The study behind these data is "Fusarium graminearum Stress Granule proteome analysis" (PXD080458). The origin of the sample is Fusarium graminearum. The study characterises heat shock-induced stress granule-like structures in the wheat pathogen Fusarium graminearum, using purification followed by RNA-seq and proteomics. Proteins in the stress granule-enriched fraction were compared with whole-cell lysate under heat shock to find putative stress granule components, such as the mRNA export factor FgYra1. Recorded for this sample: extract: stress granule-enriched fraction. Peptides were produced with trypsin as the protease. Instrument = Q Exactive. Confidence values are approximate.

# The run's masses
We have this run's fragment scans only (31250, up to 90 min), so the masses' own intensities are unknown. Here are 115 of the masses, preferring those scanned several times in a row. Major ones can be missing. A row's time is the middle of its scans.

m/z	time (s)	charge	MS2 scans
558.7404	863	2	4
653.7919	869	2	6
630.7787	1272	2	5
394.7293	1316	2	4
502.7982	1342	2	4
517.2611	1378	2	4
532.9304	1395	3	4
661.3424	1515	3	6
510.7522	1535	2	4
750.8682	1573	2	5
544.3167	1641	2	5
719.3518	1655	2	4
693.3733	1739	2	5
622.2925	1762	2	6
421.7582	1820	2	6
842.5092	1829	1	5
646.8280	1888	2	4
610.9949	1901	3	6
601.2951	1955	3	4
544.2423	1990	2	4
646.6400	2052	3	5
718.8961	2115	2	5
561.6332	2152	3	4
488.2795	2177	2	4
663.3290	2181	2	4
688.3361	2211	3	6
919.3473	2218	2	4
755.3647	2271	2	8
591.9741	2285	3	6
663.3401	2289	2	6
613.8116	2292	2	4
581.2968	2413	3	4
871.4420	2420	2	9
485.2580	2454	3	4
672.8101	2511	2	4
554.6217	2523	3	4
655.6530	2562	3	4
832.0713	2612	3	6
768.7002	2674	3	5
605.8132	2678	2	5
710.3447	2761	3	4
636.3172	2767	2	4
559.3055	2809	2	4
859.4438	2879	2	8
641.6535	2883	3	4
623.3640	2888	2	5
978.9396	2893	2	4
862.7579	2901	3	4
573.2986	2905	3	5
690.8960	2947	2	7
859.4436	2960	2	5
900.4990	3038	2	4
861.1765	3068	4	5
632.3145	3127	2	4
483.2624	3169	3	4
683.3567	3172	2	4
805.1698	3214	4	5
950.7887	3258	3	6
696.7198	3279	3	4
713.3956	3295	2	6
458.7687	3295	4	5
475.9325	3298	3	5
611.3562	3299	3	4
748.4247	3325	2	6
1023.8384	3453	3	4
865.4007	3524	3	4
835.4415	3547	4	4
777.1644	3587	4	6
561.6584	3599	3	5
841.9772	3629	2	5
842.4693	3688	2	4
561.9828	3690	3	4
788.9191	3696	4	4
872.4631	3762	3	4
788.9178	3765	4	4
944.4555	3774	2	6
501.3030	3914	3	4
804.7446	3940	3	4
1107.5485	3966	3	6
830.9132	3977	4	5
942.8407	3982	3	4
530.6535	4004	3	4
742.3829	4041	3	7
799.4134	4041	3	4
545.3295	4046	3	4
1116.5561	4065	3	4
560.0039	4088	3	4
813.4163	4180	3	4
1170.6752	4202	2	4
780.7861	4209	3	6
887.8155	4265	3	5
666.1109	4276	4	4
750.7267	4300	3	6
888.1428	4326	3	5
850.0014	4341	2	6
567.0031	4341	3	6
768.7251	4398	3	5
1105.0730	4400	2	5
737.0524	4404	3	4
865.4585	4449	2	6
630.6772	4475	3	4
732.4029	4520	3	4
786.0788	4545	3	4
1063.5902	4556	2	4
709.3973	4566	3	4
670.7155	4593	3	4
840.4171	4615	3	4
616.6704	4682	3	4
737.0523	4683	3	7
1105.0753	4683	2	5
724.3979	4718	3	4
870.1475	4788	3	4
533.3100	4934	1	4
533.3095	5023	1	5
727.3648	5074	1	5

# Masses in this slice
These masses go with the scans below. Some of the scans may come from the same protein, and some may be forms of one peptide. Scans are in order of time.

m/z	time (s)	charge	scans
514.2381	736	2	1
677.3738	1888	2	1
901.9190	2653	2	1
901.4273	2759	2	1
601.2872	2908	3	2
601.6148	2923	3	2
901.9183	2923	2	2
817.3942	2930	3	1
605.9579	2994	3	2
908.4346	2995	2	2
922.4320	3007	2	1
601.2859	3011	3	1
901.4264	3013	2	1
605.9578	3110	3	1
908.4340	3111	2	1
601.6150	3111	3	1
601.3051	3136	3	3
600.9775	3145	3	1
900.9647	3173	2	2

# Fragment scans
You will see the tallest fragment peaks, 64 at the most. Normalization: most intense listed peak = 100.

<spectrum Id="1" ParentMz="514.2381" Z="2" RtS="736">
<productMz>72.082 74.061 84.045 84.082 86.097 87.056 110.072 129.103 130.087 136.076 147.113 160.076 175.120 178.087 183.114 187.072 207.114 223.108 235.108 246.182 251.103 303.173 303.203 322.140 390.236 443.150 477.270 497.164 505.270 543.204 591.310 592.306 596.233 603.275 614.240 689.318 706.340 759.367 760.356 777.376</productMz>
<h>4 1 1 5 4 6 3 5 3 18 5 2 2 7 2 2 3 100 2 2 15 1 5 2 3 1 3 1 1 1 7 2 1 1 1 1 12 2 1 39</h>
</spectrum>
Annotation:
147.11	y1
246.18	y2
303.20	y3
390.24	y4
477.27	y5
591.31	y6
706.34	y7
777.38	y8
251.10	b2
322.14	b3
129.10	y1-H2O
130.09	y1-NH3
689.32	y7-NH3
759.37	y8-H2O
760.36	y8-NH3
223.11	a2
187.07	AD internal
207.11	YA-CO internal
235.11	YA internal
72.08	imm V
84.08	imm K-NH3
87.06	imm N
136.08	imm Y
Leading candidate: SYADNSSGVK
Certainty: confident

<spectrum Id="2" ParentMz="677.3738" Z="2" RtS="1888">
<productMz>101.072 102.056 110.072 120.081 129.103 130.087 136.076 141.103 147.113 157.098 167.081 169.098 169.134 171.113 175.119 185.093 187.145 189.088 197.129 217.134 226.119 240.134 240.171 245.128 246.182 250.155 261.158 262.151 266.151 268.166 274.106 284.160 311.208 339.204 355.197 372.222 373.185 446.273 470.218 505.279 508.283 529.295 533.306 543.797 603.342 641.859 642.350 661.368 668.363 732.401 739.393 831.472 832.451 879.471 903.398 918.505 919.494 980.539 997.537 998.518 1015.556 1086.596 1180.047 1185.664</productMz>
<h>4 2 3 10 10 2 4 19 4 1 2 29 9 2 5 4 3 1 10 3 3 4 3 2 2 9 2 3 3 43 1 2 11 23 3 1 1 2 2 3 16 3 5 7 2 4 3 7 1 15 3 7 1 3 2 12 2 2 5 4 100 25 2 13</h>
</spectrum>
Annotation:
175.12	y1
262.15	y2
446.27	y4
533.31	y5
661.37	y6
732.40	y7
831.47	y8
918.51	y9
1015.56	y10
508.28	y10 2+
1086.60	y11
543.80	y11 2+
1185.66	y12
641.86	y13 2+
169.10	b2
268.17	b3
339.20	b4
245.13	y2-NH3
997.54	y10-H2O
998.52	y10-NH3
250.16	b3-H2O
505.28	b6-H2O
141.10	a2
240.17	a3
311.21	a4
157.10	PS-CO internal
167.08	PS-H2O internal
169.13	PV-CO internal
171.11	VA internal
185.09	PS internal
197.13	PV internal
266.15	PSV-H2O internal
284.16	PSV internal
355.20	VAPS internal
101.07	imm Q
Leading candidate: APVAPSVAQSAISR
Certainty: probable

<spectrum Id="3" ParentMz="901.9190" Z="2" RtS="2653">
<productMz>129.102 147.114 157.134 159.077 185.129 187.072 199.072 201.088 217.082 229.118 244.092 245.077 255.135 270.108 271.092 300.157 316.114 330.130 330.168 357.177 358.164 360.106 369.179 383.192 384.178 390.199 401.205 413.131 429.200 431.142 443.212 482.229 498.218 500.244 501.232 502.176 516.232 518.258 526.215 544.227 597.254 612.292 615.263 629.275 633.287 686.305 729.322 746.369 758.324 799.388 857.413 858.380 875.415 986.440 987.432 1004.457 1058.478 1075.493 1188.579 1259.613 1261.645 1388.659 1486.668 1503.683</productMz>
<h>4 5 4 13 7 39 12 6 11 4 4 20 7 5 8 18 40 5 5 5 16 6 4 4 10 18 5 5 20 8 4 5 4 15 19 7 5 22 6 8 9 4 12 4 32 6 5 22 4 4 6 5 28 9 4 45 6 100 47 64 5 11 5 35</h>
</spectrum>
Annotation:
147.11	y1
390.20	y3
518.26	y4
633.29	y5
746.37	y6
875.42	y7
1004.46	y8
1075.49	y9
1188.58	y10
1259.61	y11
1388.66	y12
1503.68	y13
187.07	b2
300.16	b3
544.23	b5
615.26	b6
799.39	b8
129.10	y1-H2O
500.24	y4-H2O
501.23	y4-NH3
858.38	y7-NH3
986.44	y8-H2O
987.43	y8-NH3
1486.67	y13-NH3
526.22	b5-H2O
597.25	b6-H2O
159.08	a2
516.23	a5
157.13	AL-CO internal
185.13	AL internal
201.09	EA internal
217.08	N[+0.9840]E-CO internal
229.12	LN[+0.9840] internal
244.09	DQ internal
245.08	N[+0.9840]E internal
316.11	N[+0.9840]EA internal
330.13	AEE internal
357.18	LDQ internal
358.16	LN[+0.9840]E internal
429.20	ALN[+0.9840]E internal
Leading candidate: DALN[+0.9840]EALAEELDQNEK
Certainty: confident

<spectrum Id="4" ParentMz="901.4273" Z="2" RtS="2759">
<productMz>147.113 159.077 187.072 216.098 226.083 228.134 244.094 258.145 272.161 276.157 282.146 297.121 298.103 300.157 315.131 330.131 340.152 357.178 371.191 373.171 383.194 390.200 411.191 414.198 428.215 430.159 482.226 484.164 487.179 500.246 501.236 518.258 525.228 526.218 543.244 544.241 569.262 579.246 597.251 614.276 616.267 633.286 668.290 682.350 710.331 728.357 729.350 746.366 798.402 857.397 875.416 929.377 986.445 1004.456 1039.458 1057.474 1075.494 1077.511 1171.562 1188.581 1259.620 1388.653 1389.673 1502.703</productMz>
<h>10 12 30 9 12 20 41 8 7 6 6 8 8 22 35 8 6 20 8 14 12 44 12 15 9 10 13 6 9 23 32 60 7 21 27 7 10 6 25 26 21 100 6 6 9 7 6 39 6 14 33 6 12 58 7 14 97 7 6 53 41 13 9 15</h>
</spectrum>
Relative to scan 3, the neutral mass is about 0.98 Da lighter. Recurring here: that scan's y5, y6, y7, y8, y9, y10, y11 and y12. Moved by the same mass: that scan's b5 to 543.24, b6 to 614.28, b8 to 798.40, y13 to 1502.70.
Annotation:
147.11	y1
276.16	y2
390.20	y3
518.26	y4
633.29	y5
746.37	y6
875.42	y7
1004.46	y8
1075.49	y9
1188.58	y10
1259.62	y11
1388.65	y12
1502.70	y13
187.07	b2
300.16	b3
414.20	b4
543.24	b5
614.28	b6
798.40	b8
258.15	y2-H2O
373.17	y3-NH3
500.25	y4-H2O
501.24	y4-NH3
728.36	y6-H2O
729.35	y6-NH3
857.40	y7-H2O
986.45	y8-H2O
1057.47	y9-H2O
1171.56	y10-NH3
282.15	b3-H2O
525.23	b5-H2O
526.22	b5-NH3
597.25	b6-NH3
710.33	b7-NH3
1039.46	b10-NH3
159.08	a2
272.16	a3
216.10	NE-CO internal
226.08	NE-H2O internal
228.13	LN internal
244.09	NE internal
297.12	NEA-H2O internal
315.13	NEA internal
330.13	AEE internal
357.18	LNE internal
428.22	ALNE internal
487.18	DQNE internal
Leading candidate: DALNEALAEELDQNEK
Certainty: confident

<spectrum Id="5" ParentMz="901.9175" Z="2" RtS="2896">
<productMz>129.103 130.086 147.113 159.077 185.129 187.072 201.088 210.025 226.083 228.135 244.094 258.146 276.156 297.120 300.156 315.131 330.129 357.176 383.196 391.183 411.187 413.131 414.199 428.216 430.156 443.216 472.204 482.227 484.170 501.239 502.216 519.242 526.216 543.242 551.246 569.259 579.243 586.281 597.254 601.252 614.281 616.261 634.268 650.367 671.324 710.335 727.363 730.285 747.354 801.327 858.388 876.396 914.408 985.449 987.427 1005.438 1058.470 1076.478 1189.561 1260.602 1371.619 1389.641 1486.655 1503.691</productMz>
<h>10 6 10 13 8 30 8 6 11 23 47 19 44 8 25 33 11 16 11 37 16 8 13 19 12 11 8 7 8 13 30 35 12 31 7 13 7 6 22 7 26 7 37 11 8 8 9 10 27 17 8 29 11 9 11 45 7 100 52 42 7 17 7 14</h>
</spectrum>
Same precursor as scan 3, but 4 min later. A modification may sit on another residue here, which would move the fragments between the two sites. Shared peaks include scan 3's b2, b3, y1 and y13.
Annotation:
147.11	y1
276.16	y2
391.18	y3
519.24	y4
634.27	y5
747.35	y6
876.40	y7
1005.44	y8
1076.48	y9
1189.56	y10
1260.60	y11
1389.64	y12
1503.69	y13
187.07	b2
300.16	b3
414.20	b4
543.24	b5
614.28	b6
727.36	b7
129.10	y1-H2O
130.09	y1-NH3
258.15	y2-H2O
502.22	y4-NH3
616.26	y5-H2O
858.39	y7-H2O
987.43	y8-H2O
1058.47	y9-H2O
586.28	y10-H2O 2+
1371.62	y12-H2O
1486.66	y13-NH3
526.22	b5-NH3
597.25	b6-NH3
710.34	b7-NH3
159.08	a2
185.13	AL internal
201.09	EA internal
226.08	NE-H2O internal
228.14	LN internal
244.09	NE internal
297.12	NEA-H2O internal
315.13	NEA internal
330.13	AEE internal
357.18	LNE internal
428.22	ALNE internal
443.22	LAEE internal
472.20	LDQN[+0.9840] internal
Leading candidate: DALNEALAEELDQN[+0.9840]EK
Certainty: confident

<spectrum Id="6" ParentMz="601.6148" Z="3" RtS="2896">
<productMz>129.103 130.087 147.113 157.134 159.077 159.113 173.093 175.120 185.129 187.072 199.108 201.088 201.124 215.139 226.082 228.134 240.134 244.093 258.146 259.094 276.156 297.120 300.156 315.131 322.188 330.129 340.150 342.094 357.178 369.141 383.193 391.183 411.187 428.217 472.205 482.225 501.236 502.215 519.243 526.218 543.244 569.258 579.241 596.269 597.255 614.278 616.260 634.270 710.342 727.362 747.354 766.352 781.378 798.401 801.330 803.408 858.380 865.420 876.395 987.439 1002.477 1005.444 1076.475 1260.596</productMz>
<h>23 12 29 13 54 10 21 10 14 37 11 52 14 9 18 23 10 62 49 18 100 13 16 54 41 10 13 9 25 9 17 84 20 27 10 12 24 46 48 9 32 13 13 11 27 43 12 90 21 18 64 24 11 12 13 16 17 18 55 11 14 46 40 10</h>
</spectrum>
Same neutral mass as scan 3, in a different charge state, but 4 min later. A modification may sit on another residue here, which would move the fragments between the two sites. Recurring here: that scan's b2, b3 and y1.
Annotation:
147.11	y1
276.16	y2
391.18	y3
519.24	y4
634.27	y5
747.35	y6
876.40	y7
1005.44	y8
1076.48	y9
1260.60	y11
187.07	b2
300.16	b3
543.24	b5
614.28	b6
727.36	b7
798.40	b8
129.10	y1-H2O
130.09	y1-NH3
258.15	y2-H2O
501.24	y4-H2O
502.22	y4-NH3
616.26	y5-H2O
858.38	y7-H2O
526.22	b5-NH3
596.27	b6-H2O
597.26	b6-NH3
710.34	b7-NH3
781.38	b8-NH3
159.08	a2
157.13	AL-CO internal
173.09	EA-CO internal
185.13	AL internal
201.09	EA internal
226.08	NE-H2O internal
228.13	LN internal
244.09	NE internal
259.09	EE internal
297.12	NEA-H2O internal
315.13	NEA internal
330.13	AEE internal
357.18	LNE internal
428.22	ALNE internal
472.21	LDQN[+0.9840] internal
Leading candidate: DALNEALAEELDQN[+0.9840]EK
Certainty: confident

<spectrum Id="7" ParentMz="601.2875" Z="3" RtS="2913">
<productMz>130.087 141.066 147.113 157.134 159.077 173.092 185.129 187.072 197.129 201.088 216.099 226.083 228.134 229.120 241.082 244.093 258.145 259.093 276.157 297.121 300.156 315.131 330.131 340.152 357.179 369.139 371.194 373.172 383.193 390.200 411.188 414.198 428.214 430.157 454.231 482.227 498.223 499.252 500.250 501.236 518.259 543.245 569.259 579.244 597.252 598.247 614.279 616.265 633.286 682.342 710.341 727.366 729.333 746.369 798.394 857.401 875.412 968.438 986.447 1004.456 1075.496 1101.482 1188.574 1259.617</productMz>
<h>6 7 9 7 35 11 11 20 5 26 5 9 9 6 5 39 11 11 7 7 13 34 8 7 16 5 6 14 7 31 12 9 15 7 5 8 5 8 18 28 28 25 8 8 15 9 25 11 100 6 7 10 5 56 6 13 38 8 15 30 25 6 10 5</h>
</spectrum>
Same neutral mass as scan 4, in a different charge state, but 3 min later. Recurring here: that scan's y4, y5, y6, y7, y8, y9, y10 and y11.
Annotation:
147.11	y1
276.16	y2
390.20	y3
518.26	y4
633.29	y5
746.37	y6
875.41	y7
1004.46	y8
1075.50	y9
1188.57	y10
1259.62	y11
187.07	b2
300.16	b3
414.20	b4
543.25	b5
614.28	b6
727.37	b7
798.39	b8
130.09	y1-NH3
258.15	y2-H2O
373.17	y3-NH3
500.25	y4-H2O
501.24	y4-NH3
616.27	y5-NH3
857.40	y7-H2O
986.45	y8-H2O
597.25	b6-NH3
710.34	b7-NH3
159.08	a2
157.13	AL-CO internal
173.09	EA-CO internal
185.13	AL internal
201.09	EA internal
216.10	NE-CO internal
226.08	NE-H2O internal
228.13	LN internal
229.12	LD internal
241.08	EE-H2O internal
244.09	NE internal
259.09	EE internal
297.12	NEA-H2O internal
315.13	NEA internal
330.13	AEE internal
357.18	LNE internal
428.21	ALNE internal
Leading candidate: DALNEALAEELDQNEK
Certainty: confident

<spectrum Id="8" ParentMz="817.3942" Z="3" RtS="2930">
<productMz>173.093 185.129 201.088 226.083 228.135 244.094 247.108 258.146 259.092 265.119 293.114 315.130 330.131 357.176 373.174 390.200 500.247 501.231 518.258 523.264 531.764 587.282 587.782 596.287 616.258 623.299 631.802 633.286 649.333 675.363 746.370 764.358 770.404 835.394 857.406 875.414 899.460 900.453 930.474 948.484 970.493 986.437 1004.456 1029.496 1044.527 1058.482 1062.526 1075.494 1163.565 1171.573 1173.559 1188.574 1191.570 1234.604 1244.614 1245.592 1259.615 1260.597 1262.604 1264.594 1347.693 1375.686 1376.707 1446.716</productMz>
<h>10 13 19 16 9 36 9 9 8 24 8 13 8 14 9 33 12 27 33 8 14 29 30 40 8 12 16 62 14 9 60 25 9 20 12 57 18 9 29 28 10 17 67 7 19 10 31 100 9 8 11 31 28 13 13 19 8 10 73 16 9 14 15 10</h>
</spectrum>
Relative to scan 7, this peptide measures about 648.32 Da heavier. Shared peaks include that scan's y4, y5, y6, y7, y8, y9, y10 and y11. Moved by the same mass: scan 7's b2 to 835.39 (b7 here), b3 to 948.48 (b8 here), b4 to 1062.53 (b9 here), b5 to 1191.57 (b10 here), b6 to 1262.60 (b11 here).
Annotation:
390.20	y3
518.26	y4
633.29	y5
746.37	y6
875.41	y7
1004.46	y8
1075.49	y9
1188.57	y10
1259.62	y11
293.11	b2
649.33	b5
764.36	b6
835.39	b7
948.48	b8
1062.53	b9
531.76	b9 2+
1191.57	b10
596.29	b10 2+
1262.60	b11
631.80	b11 2+
1375.69	b12
1446.72	b13
258.15	y2-H2O
373.17	y3-NH3
500.25	y4-H2O
501.23	y4-NH3
616.26	y5-NH3
857.41	y7-H2O
986.44	y8-H2O
930.47	b8-H2O
1173.56	b10-H2O
587.28	b10-H2O 2+
623.30	b11-NH3 2+
900.45	b16-H2O 2+
265.12	a2
1163.57	a10
1234.60	a11
1347.69	a12
173.09	EA-CO internal
185.13	AL internal
201.09	EA internal
226.08	NE-H2O internal
228.14	LN internal
244.09	NE internal
259.09	EE internal
315.13	NEA internal
330.13	AEE internal
357.18	LNE internal
587.78	b10-H2O 2+ 13C
Leading candidate: EYTVRDALNEALAEELDQNEK
Certainty: confident

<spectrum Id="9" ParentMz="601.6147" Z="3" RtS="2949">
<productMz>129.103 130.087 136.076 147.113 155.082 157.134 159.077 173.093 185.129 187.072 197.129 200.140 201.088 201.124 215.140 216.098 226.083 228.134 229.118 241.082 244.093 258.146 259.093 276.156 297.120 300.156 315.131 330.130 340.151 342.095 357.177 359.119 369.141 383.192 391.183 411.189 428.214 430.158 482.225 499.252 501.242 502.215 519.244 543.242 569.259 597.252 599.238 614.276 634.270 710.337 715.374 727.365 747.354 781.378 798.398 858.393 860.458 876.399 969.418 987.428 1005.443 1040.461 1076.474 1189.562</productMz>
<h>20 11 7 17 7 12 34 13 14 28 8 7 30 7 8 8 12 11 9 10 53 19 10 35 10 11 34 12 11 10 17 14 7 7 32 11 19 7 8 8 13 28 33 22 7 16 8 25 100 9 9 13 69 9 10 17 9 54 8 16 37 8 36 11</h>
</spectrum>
The same precursor as scan 6. Recurring here: scan 6's y2, y3, y4, y5, y6, y7, y8 and y9.
Annotation:
147.11	y1
276.16	y2
391.18	y3
519.24	y4
634.27	y5
747.35	y6
876.40	y7
1005.44	y8
1076.47	y9
1189.56	y10
187.07	b2
300.16	b3
543.24	b5
614.28	b6
727.37	b7
798.40	b8
129.10	y1-H2O
130.09	y1-NH3
258.15	y2-H2O
502.22	y4-NH3
858.39	y7-H2O
987.43	y8-H2O
597.25	b6-NH3
710.34	b7-NH3
781.38	b8-NH3
159.08	a2
157.13	AL-CO internal
173.09	EA-CO internal
185.13	AL internal
200.14	LN-CO internal
201.09	EA internal
201.12	LD-CO internal
216.10	NE-CO internal
226.08	NE-H2O internal
228.13	LN internal
229.12	LD internal
241.08	EE-H2O internal
244.09	NE internal
259.09	EE internal
297.12	NEA-H2O internal
315.13	NEA internal
330.13	AEE internal
357.18	LNE internal
359.12	DQN[+0.9840] internal
428.21	ALNE internal
Leading candidate: DALNEALAEELDQN[+0.9840]EK
Certainty: confident

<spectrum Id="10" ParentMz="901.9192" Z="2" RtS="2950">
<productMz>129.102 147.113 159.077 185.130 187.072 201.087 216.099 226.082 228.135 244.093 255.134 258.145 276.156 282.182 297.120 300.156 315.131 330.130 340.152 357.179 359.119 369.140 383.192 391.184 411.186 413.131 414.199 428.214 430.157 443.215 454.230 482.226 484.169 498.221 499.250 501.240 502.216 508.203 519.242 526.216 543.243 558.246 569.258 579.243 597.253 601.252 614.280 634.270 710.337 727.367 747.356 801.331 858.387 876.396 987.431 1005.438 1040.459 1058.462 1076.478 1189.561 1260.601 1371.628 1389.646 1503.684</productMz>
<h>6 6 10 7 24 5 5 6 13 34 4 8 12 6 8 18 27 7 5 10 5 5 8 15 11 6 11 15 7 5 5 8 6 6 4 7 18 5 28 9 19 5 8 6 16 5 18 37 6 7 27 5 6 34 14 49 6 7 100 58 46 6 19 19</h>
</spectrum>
Same precursor as scan 3, but 5 min later. A modification may sit on another residue here, which would move the fragments between the two sites. The peaks in common include that scan's b2, b3, y1 and y13.
Annotation:
147.11	y1
276.16	y2
391.18	y3
519.24	y4
634.27	y5
747.36	y6
876.40	y7
1005.44	y8
1076.48	y9
1189.56	y10
1260.60	y11
1389.65	y12
1503.68	y13
187.07	b2
300.16	b3
414.20	b4
543.24	b5
614.28	b6
727.37	b7
129.10	y1-H2O
258.15	y2-H2O
502.22	y4-NH3
858.39	y7-H2O
987.43	y8-H2O
1058.46	y9-H2O
1371.63	y12-H2O
526.22	b5-NH3
597.25	b6-NH3
710.34	b7-NH3
159.08	a2
185.13	AL internal
201.09	EA internal
216.10	NE-CO internal
226.08	NE-H2O internal
228.14	LN internal
244.09	NE internal
297.12	NEA-H2O internal
315.13	NEA internal
330.13	AEE internal
357.18	LNE internal
359.12	DQN[+0.9840] internal
428.21	ALNE internal
443.22	LAEE internal
Leading candidate: DALNEALAEELDQN[+0.9840]EK
Certainty: confident

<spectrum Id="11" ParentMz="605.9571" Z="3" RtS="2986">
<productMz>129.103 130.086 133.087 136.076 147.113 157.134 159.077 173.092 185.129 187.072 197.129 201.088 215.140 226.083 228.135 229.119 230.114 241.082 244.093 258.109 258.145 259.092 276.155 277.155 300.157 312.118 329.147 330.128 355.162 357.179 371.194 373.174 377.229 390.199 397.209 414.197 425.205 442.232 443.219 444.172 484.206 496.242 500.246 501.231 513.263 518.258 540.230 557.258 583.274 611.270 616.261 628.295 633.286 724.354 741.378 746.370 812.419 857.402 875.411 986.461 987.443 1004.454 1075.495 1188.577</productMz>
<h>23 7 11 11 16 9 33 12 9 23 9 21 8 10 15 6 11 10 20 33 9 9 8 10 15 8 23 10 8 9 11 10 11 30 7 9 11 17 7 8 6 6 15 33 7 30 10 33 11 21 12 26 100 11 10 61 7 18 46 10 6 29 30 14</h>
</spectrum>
Compared with scan 7, the neutral mass is about 14.01 Da heavier. The peaks in common include scan 7's y3, y4, y5, y6, y7, y8, y9 and y10. Shifted by that mass: scan 7's b5 to 557.26, b6 to 628.30, b7 to 741.38, b8 to 812.42.
Annotation:
147.11	y1
276.16	y2
390.20	y3
518.26	y4
633.29	y5
746.37	y6
875.41	y7
1004.45	y8
1075.50	y9
1188.58	y10
187.07	b2
300.16	b3
414.20	b4
557.26	b5
628.30	b6
741.38	b7
812.42	b8
129.10	y1-H2O
130.09	y1-NH3
258.15	y2-H2O
373.17	y3-NH3
500.25	y4-H2O
501.23	y4-NH3
616.26	y5-NH3
857.40	y7-H2O
540.23	b5-NH3
611.27	b6-NH3
724.35	b7-NH3
159.08	a2
157.13	AL-CO internal
173.09	AE-CO internal
185.13	AL internal
201.09	AE internal
228.14	LN internal
229.12	LD internal
230.11	NE[+14.0157]-CO internal
241.08	EE-H2O internal
244.09	DQ internal
258.11	NE[+14.0157] internal
259.09	EE internal
312.12	AEE-H2O internal
329.15	NE[+14.0157]A internal
330.13	AEE internal
357.18	LDQ internal
371.19	LNE[+14.0157] internal
442.23	ALNE[+14.0157] internal
Leading candidate: DALNE[+14.0157]ALAEELDQNEK
Certainty: probable

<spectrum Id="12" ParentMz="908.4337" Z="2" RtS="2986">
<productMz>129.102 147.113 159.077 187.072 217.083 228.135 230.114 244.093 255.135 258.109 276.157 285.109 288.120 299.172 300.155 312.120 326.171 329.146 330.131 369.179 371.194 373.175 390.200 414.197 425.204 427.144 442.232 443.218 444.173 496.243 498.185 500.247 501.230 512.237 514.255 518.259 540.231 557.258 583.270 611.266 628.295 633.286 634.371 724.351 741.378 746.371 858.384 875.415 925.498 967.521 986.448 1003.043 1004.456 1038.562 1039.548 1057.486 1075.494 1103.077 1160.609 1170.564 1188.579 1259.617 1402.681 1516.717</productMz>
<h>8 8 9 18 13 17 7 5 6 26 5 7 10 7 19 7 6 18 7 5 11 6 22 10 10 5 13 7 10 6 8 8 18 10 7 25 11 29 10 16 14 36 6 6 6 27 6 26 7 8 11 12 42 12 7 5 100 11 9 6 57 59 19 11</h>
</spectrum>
Same neutral mass as scan 11, in a different charge state and at about the same time. The peaks in common include scan 11's y3, y4, y5, y6, y7, y8, y9 and y10.
Annotation:
147.11	y1
276.16	y2
390.20	y3
518.26	y4
633.29	y5
746.37	y6
875.42	y7
1004.46	y8
1075.49	y9
1188.58	y10
1259.62	y11
1402.68	y12
1516.72	y13
187.07	b2
300.16	b3
414.20	b4
557.26	b5
628.30	b6
741.38	b7
129.10	y1-H2O
373.18	y3-NH3
500.25	y4-H2O
501.23	y4-NH3
858.38	y7-NH3
986.45	y8-H2O
1057.49	y9-H2O
1170.56	y10-H2O
540.23	b5-NH3
611.27	b6-NH3
724.35	b7-NH3
159.08	a2
228.14	LN internal
230.11	NE[+14.0157]-CO internal
244.09	DQ internal
258.11	NE[+14.0157] internal
299.17	ALN internal
312.12	AEE-H2O internal
329.15	NE[+14.0157]A internal
330.13	AEE internal
371.19	LNE[+14.0157] internal
442.23	ALNE[+14.0157] internal
443.22	LAEE internal
Leading candidate: DALNE[+14.0157]ALAEELDQNEK
Certainty: probable

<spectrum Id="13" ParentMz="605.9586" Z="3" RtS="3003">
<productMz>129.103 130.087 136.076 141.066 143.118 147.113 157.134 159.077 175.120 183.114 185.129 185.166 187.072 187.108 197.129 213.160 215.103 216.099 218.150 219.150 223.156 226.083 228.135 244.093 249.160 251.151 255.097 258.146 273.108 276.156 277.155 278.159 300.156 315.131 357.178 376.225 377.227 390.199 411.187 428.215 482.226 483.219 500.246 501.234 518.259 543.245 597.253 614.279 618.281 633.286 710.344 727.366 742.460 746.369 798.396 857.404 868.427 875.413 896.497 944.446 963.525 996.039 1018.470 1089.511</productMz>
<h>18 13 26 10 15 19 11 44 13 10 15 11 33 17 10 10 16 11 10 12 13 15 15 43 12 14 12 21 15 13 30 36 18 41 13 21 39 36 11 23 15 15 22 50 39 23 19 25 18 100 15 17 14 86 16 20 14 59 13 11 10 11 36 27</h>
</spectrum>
The same neutral mass as scan 12, in a different charge state and at about the same time. A modification may sit on another residue here, which would move the fragments between the two sites. The peaks in common include that scan's b3, y1, y2, y3, y4, y5, y6 and y7.
Annotation:
147.11	y1
276.16	y2
390.20	y3
518.26	y4
633.29	y5
746.37	y6
875.41	y7
1018.47	y8
1089.51	y9
187.07	b2
300.16	b3
543.25	b5
614.28	b6
727.37	b7
798.40	b8
129.10	y1-H2O
130.09	y1-NH3
258.15	y2-H2O
500.25	y4-H2O
501.23	y4-NH3
857.40	y7-H2O
597.25	b6-NH3
710.34	b7-NH3
159.08	a2
157.13	AL-CO internal
185.13	AL internal
187.11	AE[+14.0157]-CO internal
215.10	AE[+14.0157] internal
216.10	NE-CO internal
226.08	NE-H2O internal
228.14	LN internal
244.09	NE internal
255.10	E[+14.0157]E-H2O internal
273.11	E[+14.0157]E internal
315.13	NEA internal
357.18	LNE internal
428.22	ALNE internal
Leading candidate: DALNEALAE[+14.0157]ELDQNEK
Certainty: probable

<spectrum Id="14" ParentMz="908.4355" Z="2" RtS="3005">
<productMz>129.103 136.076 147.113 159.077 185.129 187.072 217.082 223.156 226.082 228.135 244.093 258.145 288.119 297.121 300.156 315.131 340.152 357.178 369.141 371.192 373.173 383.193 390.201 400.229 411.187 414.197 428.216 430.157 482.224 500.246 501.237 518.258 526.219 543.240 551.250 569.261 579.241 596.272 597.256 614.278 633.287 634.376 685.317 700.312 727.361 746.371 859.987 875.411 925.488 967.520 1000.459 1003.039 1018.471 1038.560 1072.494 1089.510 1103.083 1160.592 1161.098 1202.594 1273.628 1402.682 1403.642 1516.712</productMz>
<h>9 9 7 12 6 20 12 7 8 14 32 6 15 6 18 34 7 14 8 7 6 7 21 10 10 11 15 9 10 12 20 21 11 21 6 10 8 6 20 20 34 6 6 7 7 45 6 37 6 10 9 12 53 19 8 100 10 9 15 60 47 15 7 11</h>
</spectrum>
The same neutral mass as scan 13, in a different charge state and at about the same time. Shared peaks include that scan's y1, y3, y4, y5, y6, y7, y8 and y9.
Annotation:
147.11	y1
390.20	y3
518.26	y4
633.29	y5
746.37	y6
875.41	y7
1018.47	y8
1089.51	y9
1202.59	y10
1273.63	y11
1402.68	y12
1516.71	y13
187.07	b2
300.16	b3
414.20	b4
543.24	b5
614.28	b6
727.36	b7
129.10	y1-H2O
258.15	y2-H2O
373.17	y3-NH3
500.25	y4-H2O
501.24	y4-NH3
1000.46	y8-H2O
526.22	b5-NH3
596.27	b6-H2O
597.26	b6-NH3
159.08	a2
185.13	AL internal
226.08	NE-H2O internal
228.14	LN internal
244.09	NE internal
297.12	NEA-H2O internal
315.13	NEA internal
357.18	LNE internal
428.22	ALNE internal
Leading candidate: DALNEALAE[+14.0157]ELDQNEK
Certainty: probable

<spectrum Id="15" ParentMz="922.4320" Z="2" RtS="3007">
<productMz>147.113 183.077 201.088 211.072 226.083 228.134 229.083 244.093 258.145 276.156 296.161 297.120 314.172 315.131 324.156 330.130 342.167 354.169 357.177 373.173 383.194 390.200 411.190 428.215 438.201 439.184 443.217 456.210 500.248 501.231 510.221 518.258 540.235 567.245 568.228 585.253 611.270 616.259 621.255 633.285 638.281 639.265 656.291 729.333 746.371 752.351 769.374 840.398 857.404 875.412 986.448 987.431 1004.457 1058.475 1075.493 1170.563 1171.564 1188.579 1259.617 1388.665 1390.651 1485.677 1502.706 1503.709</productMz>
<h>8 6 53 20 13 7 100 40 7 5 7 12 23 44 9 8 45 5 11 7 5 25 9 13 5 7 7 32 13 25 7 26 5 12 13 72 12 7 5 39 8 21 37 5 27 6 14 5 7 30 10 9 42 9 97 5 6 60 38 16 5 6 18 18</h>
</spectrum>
Annotation: none
Leading candidate: unassigned

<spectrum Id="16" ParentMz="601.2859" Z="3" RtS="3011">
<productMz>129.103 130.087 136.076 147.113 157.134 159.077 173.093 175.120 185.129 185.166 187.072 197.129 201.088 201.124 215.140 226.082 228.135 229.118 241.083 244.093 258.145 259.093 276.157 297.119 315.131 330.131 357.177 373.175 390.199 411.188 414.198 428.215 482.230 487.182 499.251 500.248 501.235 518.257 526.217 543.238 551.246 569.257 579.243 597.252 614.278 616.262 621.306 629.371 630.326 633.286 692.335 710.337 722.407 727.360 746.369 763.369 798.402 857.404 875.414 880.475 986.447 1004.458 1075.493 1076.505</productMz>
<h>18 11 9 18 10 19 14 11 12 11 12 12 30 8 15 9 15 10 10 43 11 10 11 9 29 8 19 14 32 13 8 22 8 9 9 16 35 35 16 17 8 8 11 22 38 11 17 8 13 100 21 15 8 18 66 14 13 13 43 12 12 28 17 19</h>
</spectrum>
The same neutral mass as scan 4, in a different charge state, but 4 min later. Recurring here: scan 4's y2, y3, y4, y5, y6, y7, y8 and y9.
Annotation:
147.11	y1
276.16	y2
390.20	y3
518.26	y4
633.29	y5
746.37	y6
875.41	y7
1004.46	y8
1075.49	y9
187.07	b2
414.20	b4
543.24	b5
614.28	b6
727.36	b7
798.40	b8
129.10	y1-H2O
130.09	y1-NH3
258.15	y2-H2O
373.18	y3-NH3
500.25	y4-H2O
501.24	y4-NH3
616.26	y5-NH3
857.40	y7-H2O
986.45	y8-H2O
621.31	y11-H2O 2+
526.22	b5-NH3
597.25	b6-NH3
710.34	b7-NH3
159.08	a2
157.13	AL-CO internal
173.09	EA-CO internal
185.13	AL internal
201.09	EA internal
201.12	LD-CO internal
226.08	NE-H2O internal
228.14	LN internal
229.12	LD internal
241.08	EE-H2O internal
244.09	NE internal
259.09	EE internal
297.12	NEA-H2O internal
315.13	NEA internal
330.13	AEE internal
357.18	LNE internal
428.22	ALNE internal
487.18	DQNE internal
1076.51	y9 13C
Leading candidate: DALNEALAEELDQNEK
Certainty: confident

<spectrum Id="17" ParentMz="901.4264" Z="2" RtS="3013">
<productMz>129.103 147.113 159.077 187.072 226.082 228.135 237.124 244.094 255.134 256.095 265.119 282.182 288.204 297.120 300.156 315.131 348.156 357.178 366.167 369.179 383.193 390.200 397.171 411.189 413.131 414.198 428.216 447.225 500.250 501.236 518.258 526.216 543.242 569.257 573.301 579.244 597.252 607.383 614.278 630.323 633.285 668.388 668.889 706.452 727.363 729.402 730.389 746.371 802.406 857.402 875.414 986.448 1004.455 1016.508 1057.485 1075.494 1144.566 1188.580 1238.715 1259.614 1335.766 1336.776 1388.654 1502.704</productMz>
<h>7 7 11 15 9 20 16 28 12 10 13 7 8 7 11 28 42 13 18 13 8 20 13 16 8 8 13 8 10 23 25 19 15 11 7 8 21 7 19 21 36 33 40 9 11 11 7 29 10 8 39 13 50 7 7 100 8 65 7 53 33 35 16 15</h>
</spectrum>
The same precursor as scan 4, but 4 min later. The peaks in common include that scan's y6, y7, y8, y9, y10, y11, y12 and y13.
Annotation:
147.11	y1
390.20	y3
518.26	y4
633.29	y5
746.37	y6
875.41	y7
1004.46	y8
1075.49	y9
1188.58	y10
1259.61	y11
1388.65	y12
1502.70	y13
187.07	b2
300.16	b3
414.20	b4
543.24	b5
614.28	b6
727.36	b7
129.10	y1-H2O
500.25	y4-H2O
501.24	y4-NH3
857.40	y7-H2O
986.45	y8-H2O
1057.49	y9-H2O
397.17	b4-NH3
526.22	b5-NH3
597.25	b6-NH3
159.08	a2
226.08	NE-H2O internal
228.14	LN internal
244.09	NE internal
297.12	NEA-H2O internal
315.13	NEA internal
357.18	LNE internal
428.22	ALNE internal
Leading candidate: DALNEALAEELDQNEK
Certainty: confident
Probably mixed in: TYTVPPSVLLVGPANSGK (2+), giving b2 265.12, b3 366.17, y6 573.30, y7 630.32, y13 1238.72, y14 1335.77

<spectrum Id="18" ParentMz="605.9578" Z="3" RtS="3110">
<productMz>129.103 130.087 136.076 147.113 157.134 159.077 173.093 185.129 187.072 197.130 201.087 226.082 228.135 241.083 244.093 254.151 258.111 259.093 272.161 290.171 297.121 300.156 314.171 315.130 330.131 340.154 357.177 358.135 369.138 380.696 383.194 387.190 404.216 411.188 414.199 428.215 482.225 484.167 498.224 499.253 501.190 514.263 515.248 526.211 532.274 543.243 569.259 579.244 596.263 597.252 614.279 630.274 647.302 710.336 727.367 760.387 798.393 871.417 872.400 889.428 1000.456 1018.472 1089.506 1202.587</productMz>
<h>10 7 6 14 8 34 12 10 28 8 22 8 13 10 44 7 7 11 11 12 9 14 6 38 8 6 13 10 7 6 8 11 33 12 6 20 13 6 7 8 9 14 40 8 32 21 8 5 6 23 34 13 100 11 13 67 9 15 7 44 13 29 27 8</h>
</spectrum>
The same neutral mass as scan 12, at another charge, but 2 min later. A modification may sit on another residue here, which would move the fragments between the two sites. The peaks in common include scan 12's b2, b3, b4 and y1.
Annotation:
147.11	y1
290.17	y2
404.22	y3
532.27	y4
647.30	y5
760.39	y6
380.70	y6 2+
889.43	y7
1018.47	y8
1089.51	y9
1202.59	y10
187.07	b2
300.16	b3
414.20	b4
543.24	b5
614.28	b6
727.37	b7
129.10	y1-H2O
130.09	y1-NH3
387.19	y3-NH3
514.26	y4-H2O
515.25	y4-NH3
630.27	y5-NH3
871.42	y7-H2O
872.40	y7-NH3
1000.46	y8-H2O
526.21	b5-NH3
596.26	b6-H2O
597.25	b6-NH3
710.34	b7-NH3
159.08	a2
272.16	a3
157.13	AL-CO internal
173.09	EA-CO internal
185.13	AL internal
201.09	EA internal
226.08	NE-H2O internal
228.14	LN internal
241.08	EE-H2O internal
244.09	NE internal
258.11	NE[+14.0157] internal
259.09	EE internal
297.12	NEA-H2O internal
314.17	EAL internal
315.13	NEA internal
330.13	AEE internal
357.18	LNE internal
358.14	DQN internal
428.22	ALNE internal
Leading candidate: DALNEALAEELDQNE[+14.0157]K
Certainty: probable

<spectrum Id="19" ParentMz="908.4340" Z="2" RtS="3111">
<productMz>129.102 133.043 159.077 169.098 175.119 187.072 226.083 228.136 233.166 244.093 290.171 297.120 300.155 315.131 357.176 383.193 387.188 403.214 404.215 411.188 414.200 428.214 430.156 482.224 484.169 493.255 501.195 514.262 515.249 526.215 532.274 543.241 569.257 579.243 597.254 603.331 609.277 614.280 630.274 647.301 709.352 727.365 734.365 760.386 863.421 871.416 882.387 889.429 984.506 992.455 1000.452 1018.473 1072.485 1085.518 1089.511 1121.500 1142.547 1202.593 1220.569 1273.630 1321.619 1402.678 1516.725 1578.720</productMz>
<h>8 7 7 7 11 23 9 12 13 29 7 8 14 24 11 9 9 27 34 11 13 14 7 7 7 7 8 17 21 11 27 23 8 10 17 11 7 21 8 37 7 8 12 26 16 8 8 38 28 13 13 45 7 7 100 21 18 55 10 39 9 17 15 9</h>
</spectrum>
The same neutral mass as scan 13, at another charge, but 2 min later. A modification may sit on another residue here, which would move the fragments between the two sites. The peaks in common include scan 13's b2, b3, b5, b6, b7, y8 and y9.
Annotation:
290.17	y2
404.22	y3
532.27	y4
647.30	y5
760.39	y6
889.43	y7
1018.47	y8
1089.51	y9
1202.59	y10
1273.63	y11
1402.68	y12
1516.73	y13
187.07	b2
300.16	b3
414.20	b4
543.24	b5
614.28	b6
727.37	b7
129.10	y1-H2O
387.19	y3-NH3
514.26	y4-H2O
515.25	y4-NH3
630.27	y5-NH3
871.42	y7-H2O
1072.49	y9-NH3
526.22	b5-NH3
597.25	b6-NH3
709.35	b7-H2O
159.08	a2
226.08	NE-H2O internal
228.14	LN internal
244.09	NE internal
297.12	NEA-H2O internal
315.13	NEA internal
357.18	LNE internal
428.21	ALNE internal
501.20	DQNE[+14.0157] internal
Leading candidate: DALNEALAEELDQNE[+14.0157]K
Certainty: probable

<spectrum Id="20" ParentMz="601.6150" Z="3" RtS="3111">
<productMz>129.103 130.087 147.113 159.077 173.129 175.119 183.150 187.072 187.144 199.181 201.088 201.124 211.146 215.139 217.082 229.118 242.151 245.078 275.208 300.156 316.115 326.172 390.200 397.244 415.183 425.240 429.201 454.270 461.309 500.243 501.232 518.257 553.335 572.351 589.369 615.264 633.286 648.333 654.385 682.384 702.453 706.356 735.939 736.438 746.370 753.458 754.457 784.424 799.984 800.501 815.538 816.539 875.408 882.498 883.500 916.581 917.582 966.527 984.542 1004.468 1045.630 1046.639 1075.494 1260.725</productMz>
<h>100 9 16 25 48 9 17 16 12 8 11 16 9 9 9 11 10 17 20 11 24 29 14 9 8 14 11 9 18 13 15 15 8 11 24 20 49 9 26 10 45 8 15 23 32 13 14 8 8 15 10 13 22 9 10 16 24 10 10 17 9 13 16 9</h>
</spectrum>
Same neutral mass as scan 3, at another charge, but 8 min later. Shared peaks include scan 3's b6, y1, y3, y4, y5, y6, y7 and y9.
Annotation:
147.11	y1
390.20	y3
518.26	y4
633.29	y5
746.37	y6
875.41	y7
1075.49	y9
187.07	b2
300.16	b3
415.18	b4
615.26	b6
129.10	y1-H2O
130.09	y1-NH3
500.24	y4-H2O
501.23	y4-NH3
429.20	y7-H2O 2+
159.08	a2
316.12	N[+0.9840]EA internal
Leading candidate: DALN[+0.9840]EALAEELDQNEK
Certainty: confident

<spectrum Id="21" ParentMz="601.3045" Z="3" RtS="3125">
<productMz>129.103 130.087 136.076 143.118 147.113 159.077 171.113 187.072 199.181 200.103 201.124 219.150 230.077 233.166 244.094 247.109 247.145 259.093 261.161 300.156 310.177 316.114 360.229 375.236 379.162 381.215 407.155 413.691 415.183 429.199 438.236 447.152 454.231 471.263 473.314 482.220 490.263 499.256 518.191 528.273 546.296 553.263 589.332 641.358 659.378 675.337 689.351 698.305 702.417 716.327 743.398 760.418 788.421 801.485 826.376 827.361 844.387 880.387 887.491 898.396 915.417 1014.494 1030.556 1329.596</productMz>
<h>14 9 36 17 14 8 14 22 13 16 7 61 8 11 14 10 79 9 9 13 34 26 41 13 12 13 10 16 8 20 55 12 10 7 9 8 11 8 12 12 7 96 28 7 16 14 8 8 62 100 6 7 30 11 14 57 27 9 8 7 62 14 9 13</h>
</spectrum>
Annotation:
147.11	y1
310.18	y2
381.22	y3
438.24	y4
553.26	y5
716.33	y6
844.39	y7
915.42	y8
1014.49	y9
1329.60	y12
247.15	b2
360.23	b3
473.31	b4
659.38	b6
788.42	b7
887.49	b8
129.10	y1-H2O
130.09	y1-NH3
827.36	y7-NH3
898.40	y8-NH3
219.15	a2
143.12	LG-CO internal
159.08	GE-CO internal
171.11	LG internal
187.07	GE internal
200.10	AQ internal
233.17	FI-CO internal
244.09	N[+0.9840]GA internal
259.09	EE internal
261.16	FI internal
300.16	LGE internal
316.11	GEE internal
407.16	QYN[+0.9840] internal
415.18	GEEV internal
429.20	LGEE internal
136.08	imm Y
Leading candidate: VFILGEEVAQYN[+0.9840]GAYK
Certainty: confident

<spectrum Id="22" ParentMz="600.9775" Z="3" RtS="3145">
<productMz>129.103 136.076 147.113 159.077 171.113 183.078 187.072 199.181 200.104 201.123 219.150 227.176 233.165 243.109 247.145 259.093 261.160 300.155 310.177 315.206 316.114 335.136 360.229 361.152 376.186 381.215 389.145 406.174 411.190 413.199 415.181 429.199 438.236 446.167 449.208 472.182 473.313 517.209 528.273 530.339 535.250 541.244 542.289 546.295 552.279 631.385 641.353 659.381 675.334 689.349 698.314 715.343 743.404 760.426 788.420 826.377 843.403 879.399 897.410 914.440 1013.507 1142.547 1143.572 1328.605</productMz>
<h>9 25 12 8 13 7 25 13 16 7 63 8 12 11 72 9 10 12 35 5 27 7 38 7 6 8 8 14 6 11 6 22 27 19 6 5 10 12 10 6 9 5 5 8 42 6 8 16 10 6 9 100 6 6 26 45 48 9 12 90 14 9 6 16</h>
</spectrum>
Relative to scan 21, the neutral mass is about 0.98 Da lighter. Recurring here: scan 21's b3, b4, b6, b7, y1, y2, y3 and y4. Moved by the same mass: that scan's y5 to 552.28, y6 to 715.34, y7 to 843.40, y8 to 914.44, y9 to 1013.51.
Annotation:
147.11	y1
310.18	y2
381.22	y3
438.24	y4
552.28	y5
715.34	y6
843.40	y7
914.44	y8
1013.51	y9
1142.55	y10
1328.61	y12
247.15	b2
360.23	b3
473.31	b4
530.34	b5
659.38	b6
788.42	b7
129.10	y1-H2O
535.25	y5-NH3
698.31	y6-NH3
826.38	y7-NH3
897.41	y8-NH3
449.21	y8-NH3 2+
219.15	a2
631.39	a6
760.43	a7
159.08	GE-CO internal
171.11	LG internal
187.07	GE internal
199.18	IL-CO internal
200.10	AQ internal
227.18	IL internal
233.17	FI-CO internal
243.11	NGA internal
259.09	EE internal
261.16	FI internal
300.16	LGE internal
316.11	GEE internal
335.14	YNG internal
406.17	QYN internal
415.18	GEEV internal
429.20	LGEE internal
136.08	imm Y
Leading candidate: VFILGEEVAQYNGAYK
Certainty: confident

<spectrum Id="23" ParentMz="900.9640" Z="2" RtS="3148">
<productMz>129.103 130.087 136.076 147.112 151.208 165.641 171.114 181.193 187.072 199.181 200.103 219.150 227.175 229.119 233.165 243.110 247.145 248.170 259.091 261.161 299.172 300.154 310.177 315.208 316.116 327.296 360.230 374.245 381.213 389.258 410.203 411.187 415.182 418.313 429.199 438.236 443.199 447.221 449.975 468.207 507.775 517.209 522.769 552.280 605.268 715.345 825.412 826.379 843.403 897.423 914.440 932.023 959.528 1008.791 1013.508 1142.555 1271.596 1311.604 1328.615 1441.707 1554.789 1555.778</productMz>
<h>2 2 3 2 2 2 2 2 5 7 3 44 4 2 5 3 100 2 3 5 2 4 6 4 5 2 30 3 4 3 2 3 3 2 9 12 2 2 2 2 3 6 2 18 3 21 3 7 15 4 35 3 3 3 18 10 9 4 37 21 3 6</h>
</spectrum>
Same neutral mass as scan 22, at another charge and at about the same time. Recurring here: scan 22's y4, y5, y6, y7, y8, y9, y10 and y12.
Annotation:
147.11	y1
310.18	y2
381.21	y3
438.24	y4
552.28	y5
715.35	y6
843.40	y7
914.44	y8
1013.51	y9
1142.56	y10
1271.60	y11
1328.62	y12
1441.71	y13
1554.79	y14
247.15	b2
360.23	b3
129.10	y1-H2O
130.09	y1-NH3
826.38	y7-NH3
219.15	a2
171.11	LG internal
187.07	GE internal
199.18	IL-CO internal
200.10	AQ internal
227.18	IL internal
229.12	EV internal
233.17	FI-CO internal
243.11	NGA internal
259.09	EE internal
261.16	FI internal
299.17	VAQ internal
300.15	LGE internal
316.12	GEE internal
374.25	FIL internal
415.18	GEEV internal
429.20	LGEE internal
136.08	imm Y
Leading candidate: VFILGEEVAQYNGAYK
Certainty: confident

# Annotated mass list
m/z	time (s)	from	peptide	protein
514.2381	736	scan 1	SYADNSSGVK	pyruvate dehydrogenase (acetyl-transferring) (A0A4U9F3K9)
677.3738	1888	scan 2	APVAPSVAQSAISR	pyruvate dehydrogenase (acetyl-transferring) (A0A4U9F3K9)
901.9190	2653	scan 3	DALN[+0.9840]EALAEELDQNEK	pyruvate dehydrogenase (acetyl-transferring) (A0A4U9F3K9)
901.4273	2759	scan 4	DALNEALAEELDQNEK	pyruvate dehydrogenase (acetyl-transferring) (A0A4U9F3K9)
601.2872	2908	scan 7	DALNEALAEELDQNEK	pyruvate dehydrogenase (acetyl-transferring) (A0A4U9F3K9)
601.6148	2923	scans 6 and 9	DALNEALAEELDQN[+0.9840]EK	pyruvate dehydrogenase (acetyl-transferring) (A0A4U9F3K9)
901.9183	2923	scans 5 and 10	DALNEALAEELDQN[+0.9840]EK	pyruvate dehydrogenase (acetyl-transferring) (A0A4U9F3K9)
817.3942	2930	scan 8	EYTVRDALNEALAEELDQNEK	pyruvate dehydrogenase (acetyl-transferring) (A0A4U9F3K9)
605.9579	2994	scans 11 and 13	DALNEALAE[+14.0157]ELDQNEK	pyruvate dehydrogenase (acetyl-transferring) (A0A4U9F3K9)
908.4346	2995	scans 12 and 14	DALNE[+14.0157]ALAEELDQNEK	pyruvate dehydrogenase (acetyl-transferring) (A0A4U9F3K9)
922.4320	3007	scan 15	unknown	-
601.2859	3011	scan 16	DALNEALAEELDQNEK	pyruvate dehydrogenase (acetyl-transferring) (A0A4U9F3K9)
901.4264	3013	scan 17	DALNEALAEELDQNEK	pyruvate dehydrogenase (acetyl-transferring) (A0A4U9F3K9)
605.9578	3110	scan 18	DALNEALAEELDQNE[+14.0157]K	pyruvate dehydrogenase (acetyl-transferring) (A0A4U9F3K9)
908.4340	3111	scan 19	DALNEALAEELDQNE[+14.0157]K	pyruvate dehydrogenase (acetyl-transferring) (A0A4U9F3K9)
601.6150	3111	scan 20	DALN[+0.9840]EALAEELDQNEK	pyruvate dehydrogenase (acetyl-transferring) (A0A4U9F3K9)
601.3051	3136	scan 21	VFILGEEVAQYN[+0.9840]GAYK	pyruvate dehydrogenase (acetyl-transferring) (A0A4U9F3K9)
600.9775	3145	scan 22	VFILGEEVAQYNGAYK	pyruvate dehydrogenase (acetyl-transferring) (A0A4U9F3K9)
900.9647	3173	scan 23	VFILGEEVAQYNGAYK	pyruvate dehydrogenase (acetyl-transferring) (A0A4U9F3K9)

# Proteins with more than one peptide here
- Scans 1, 2, 3, 4, 5, 6, 7, 8, 9, 10, 11, 12, 13, 14, 16, 17, 18, 19, 20, 21, 22 and 23: 5 peptides of pyruvate dehydrogenase (acetyl-transferring) (FUG_LOCUS540531, A0A4U9F3K9, Gibberella zeae). These scans cover residues 20-33 and 49-95 of its 1664 residues.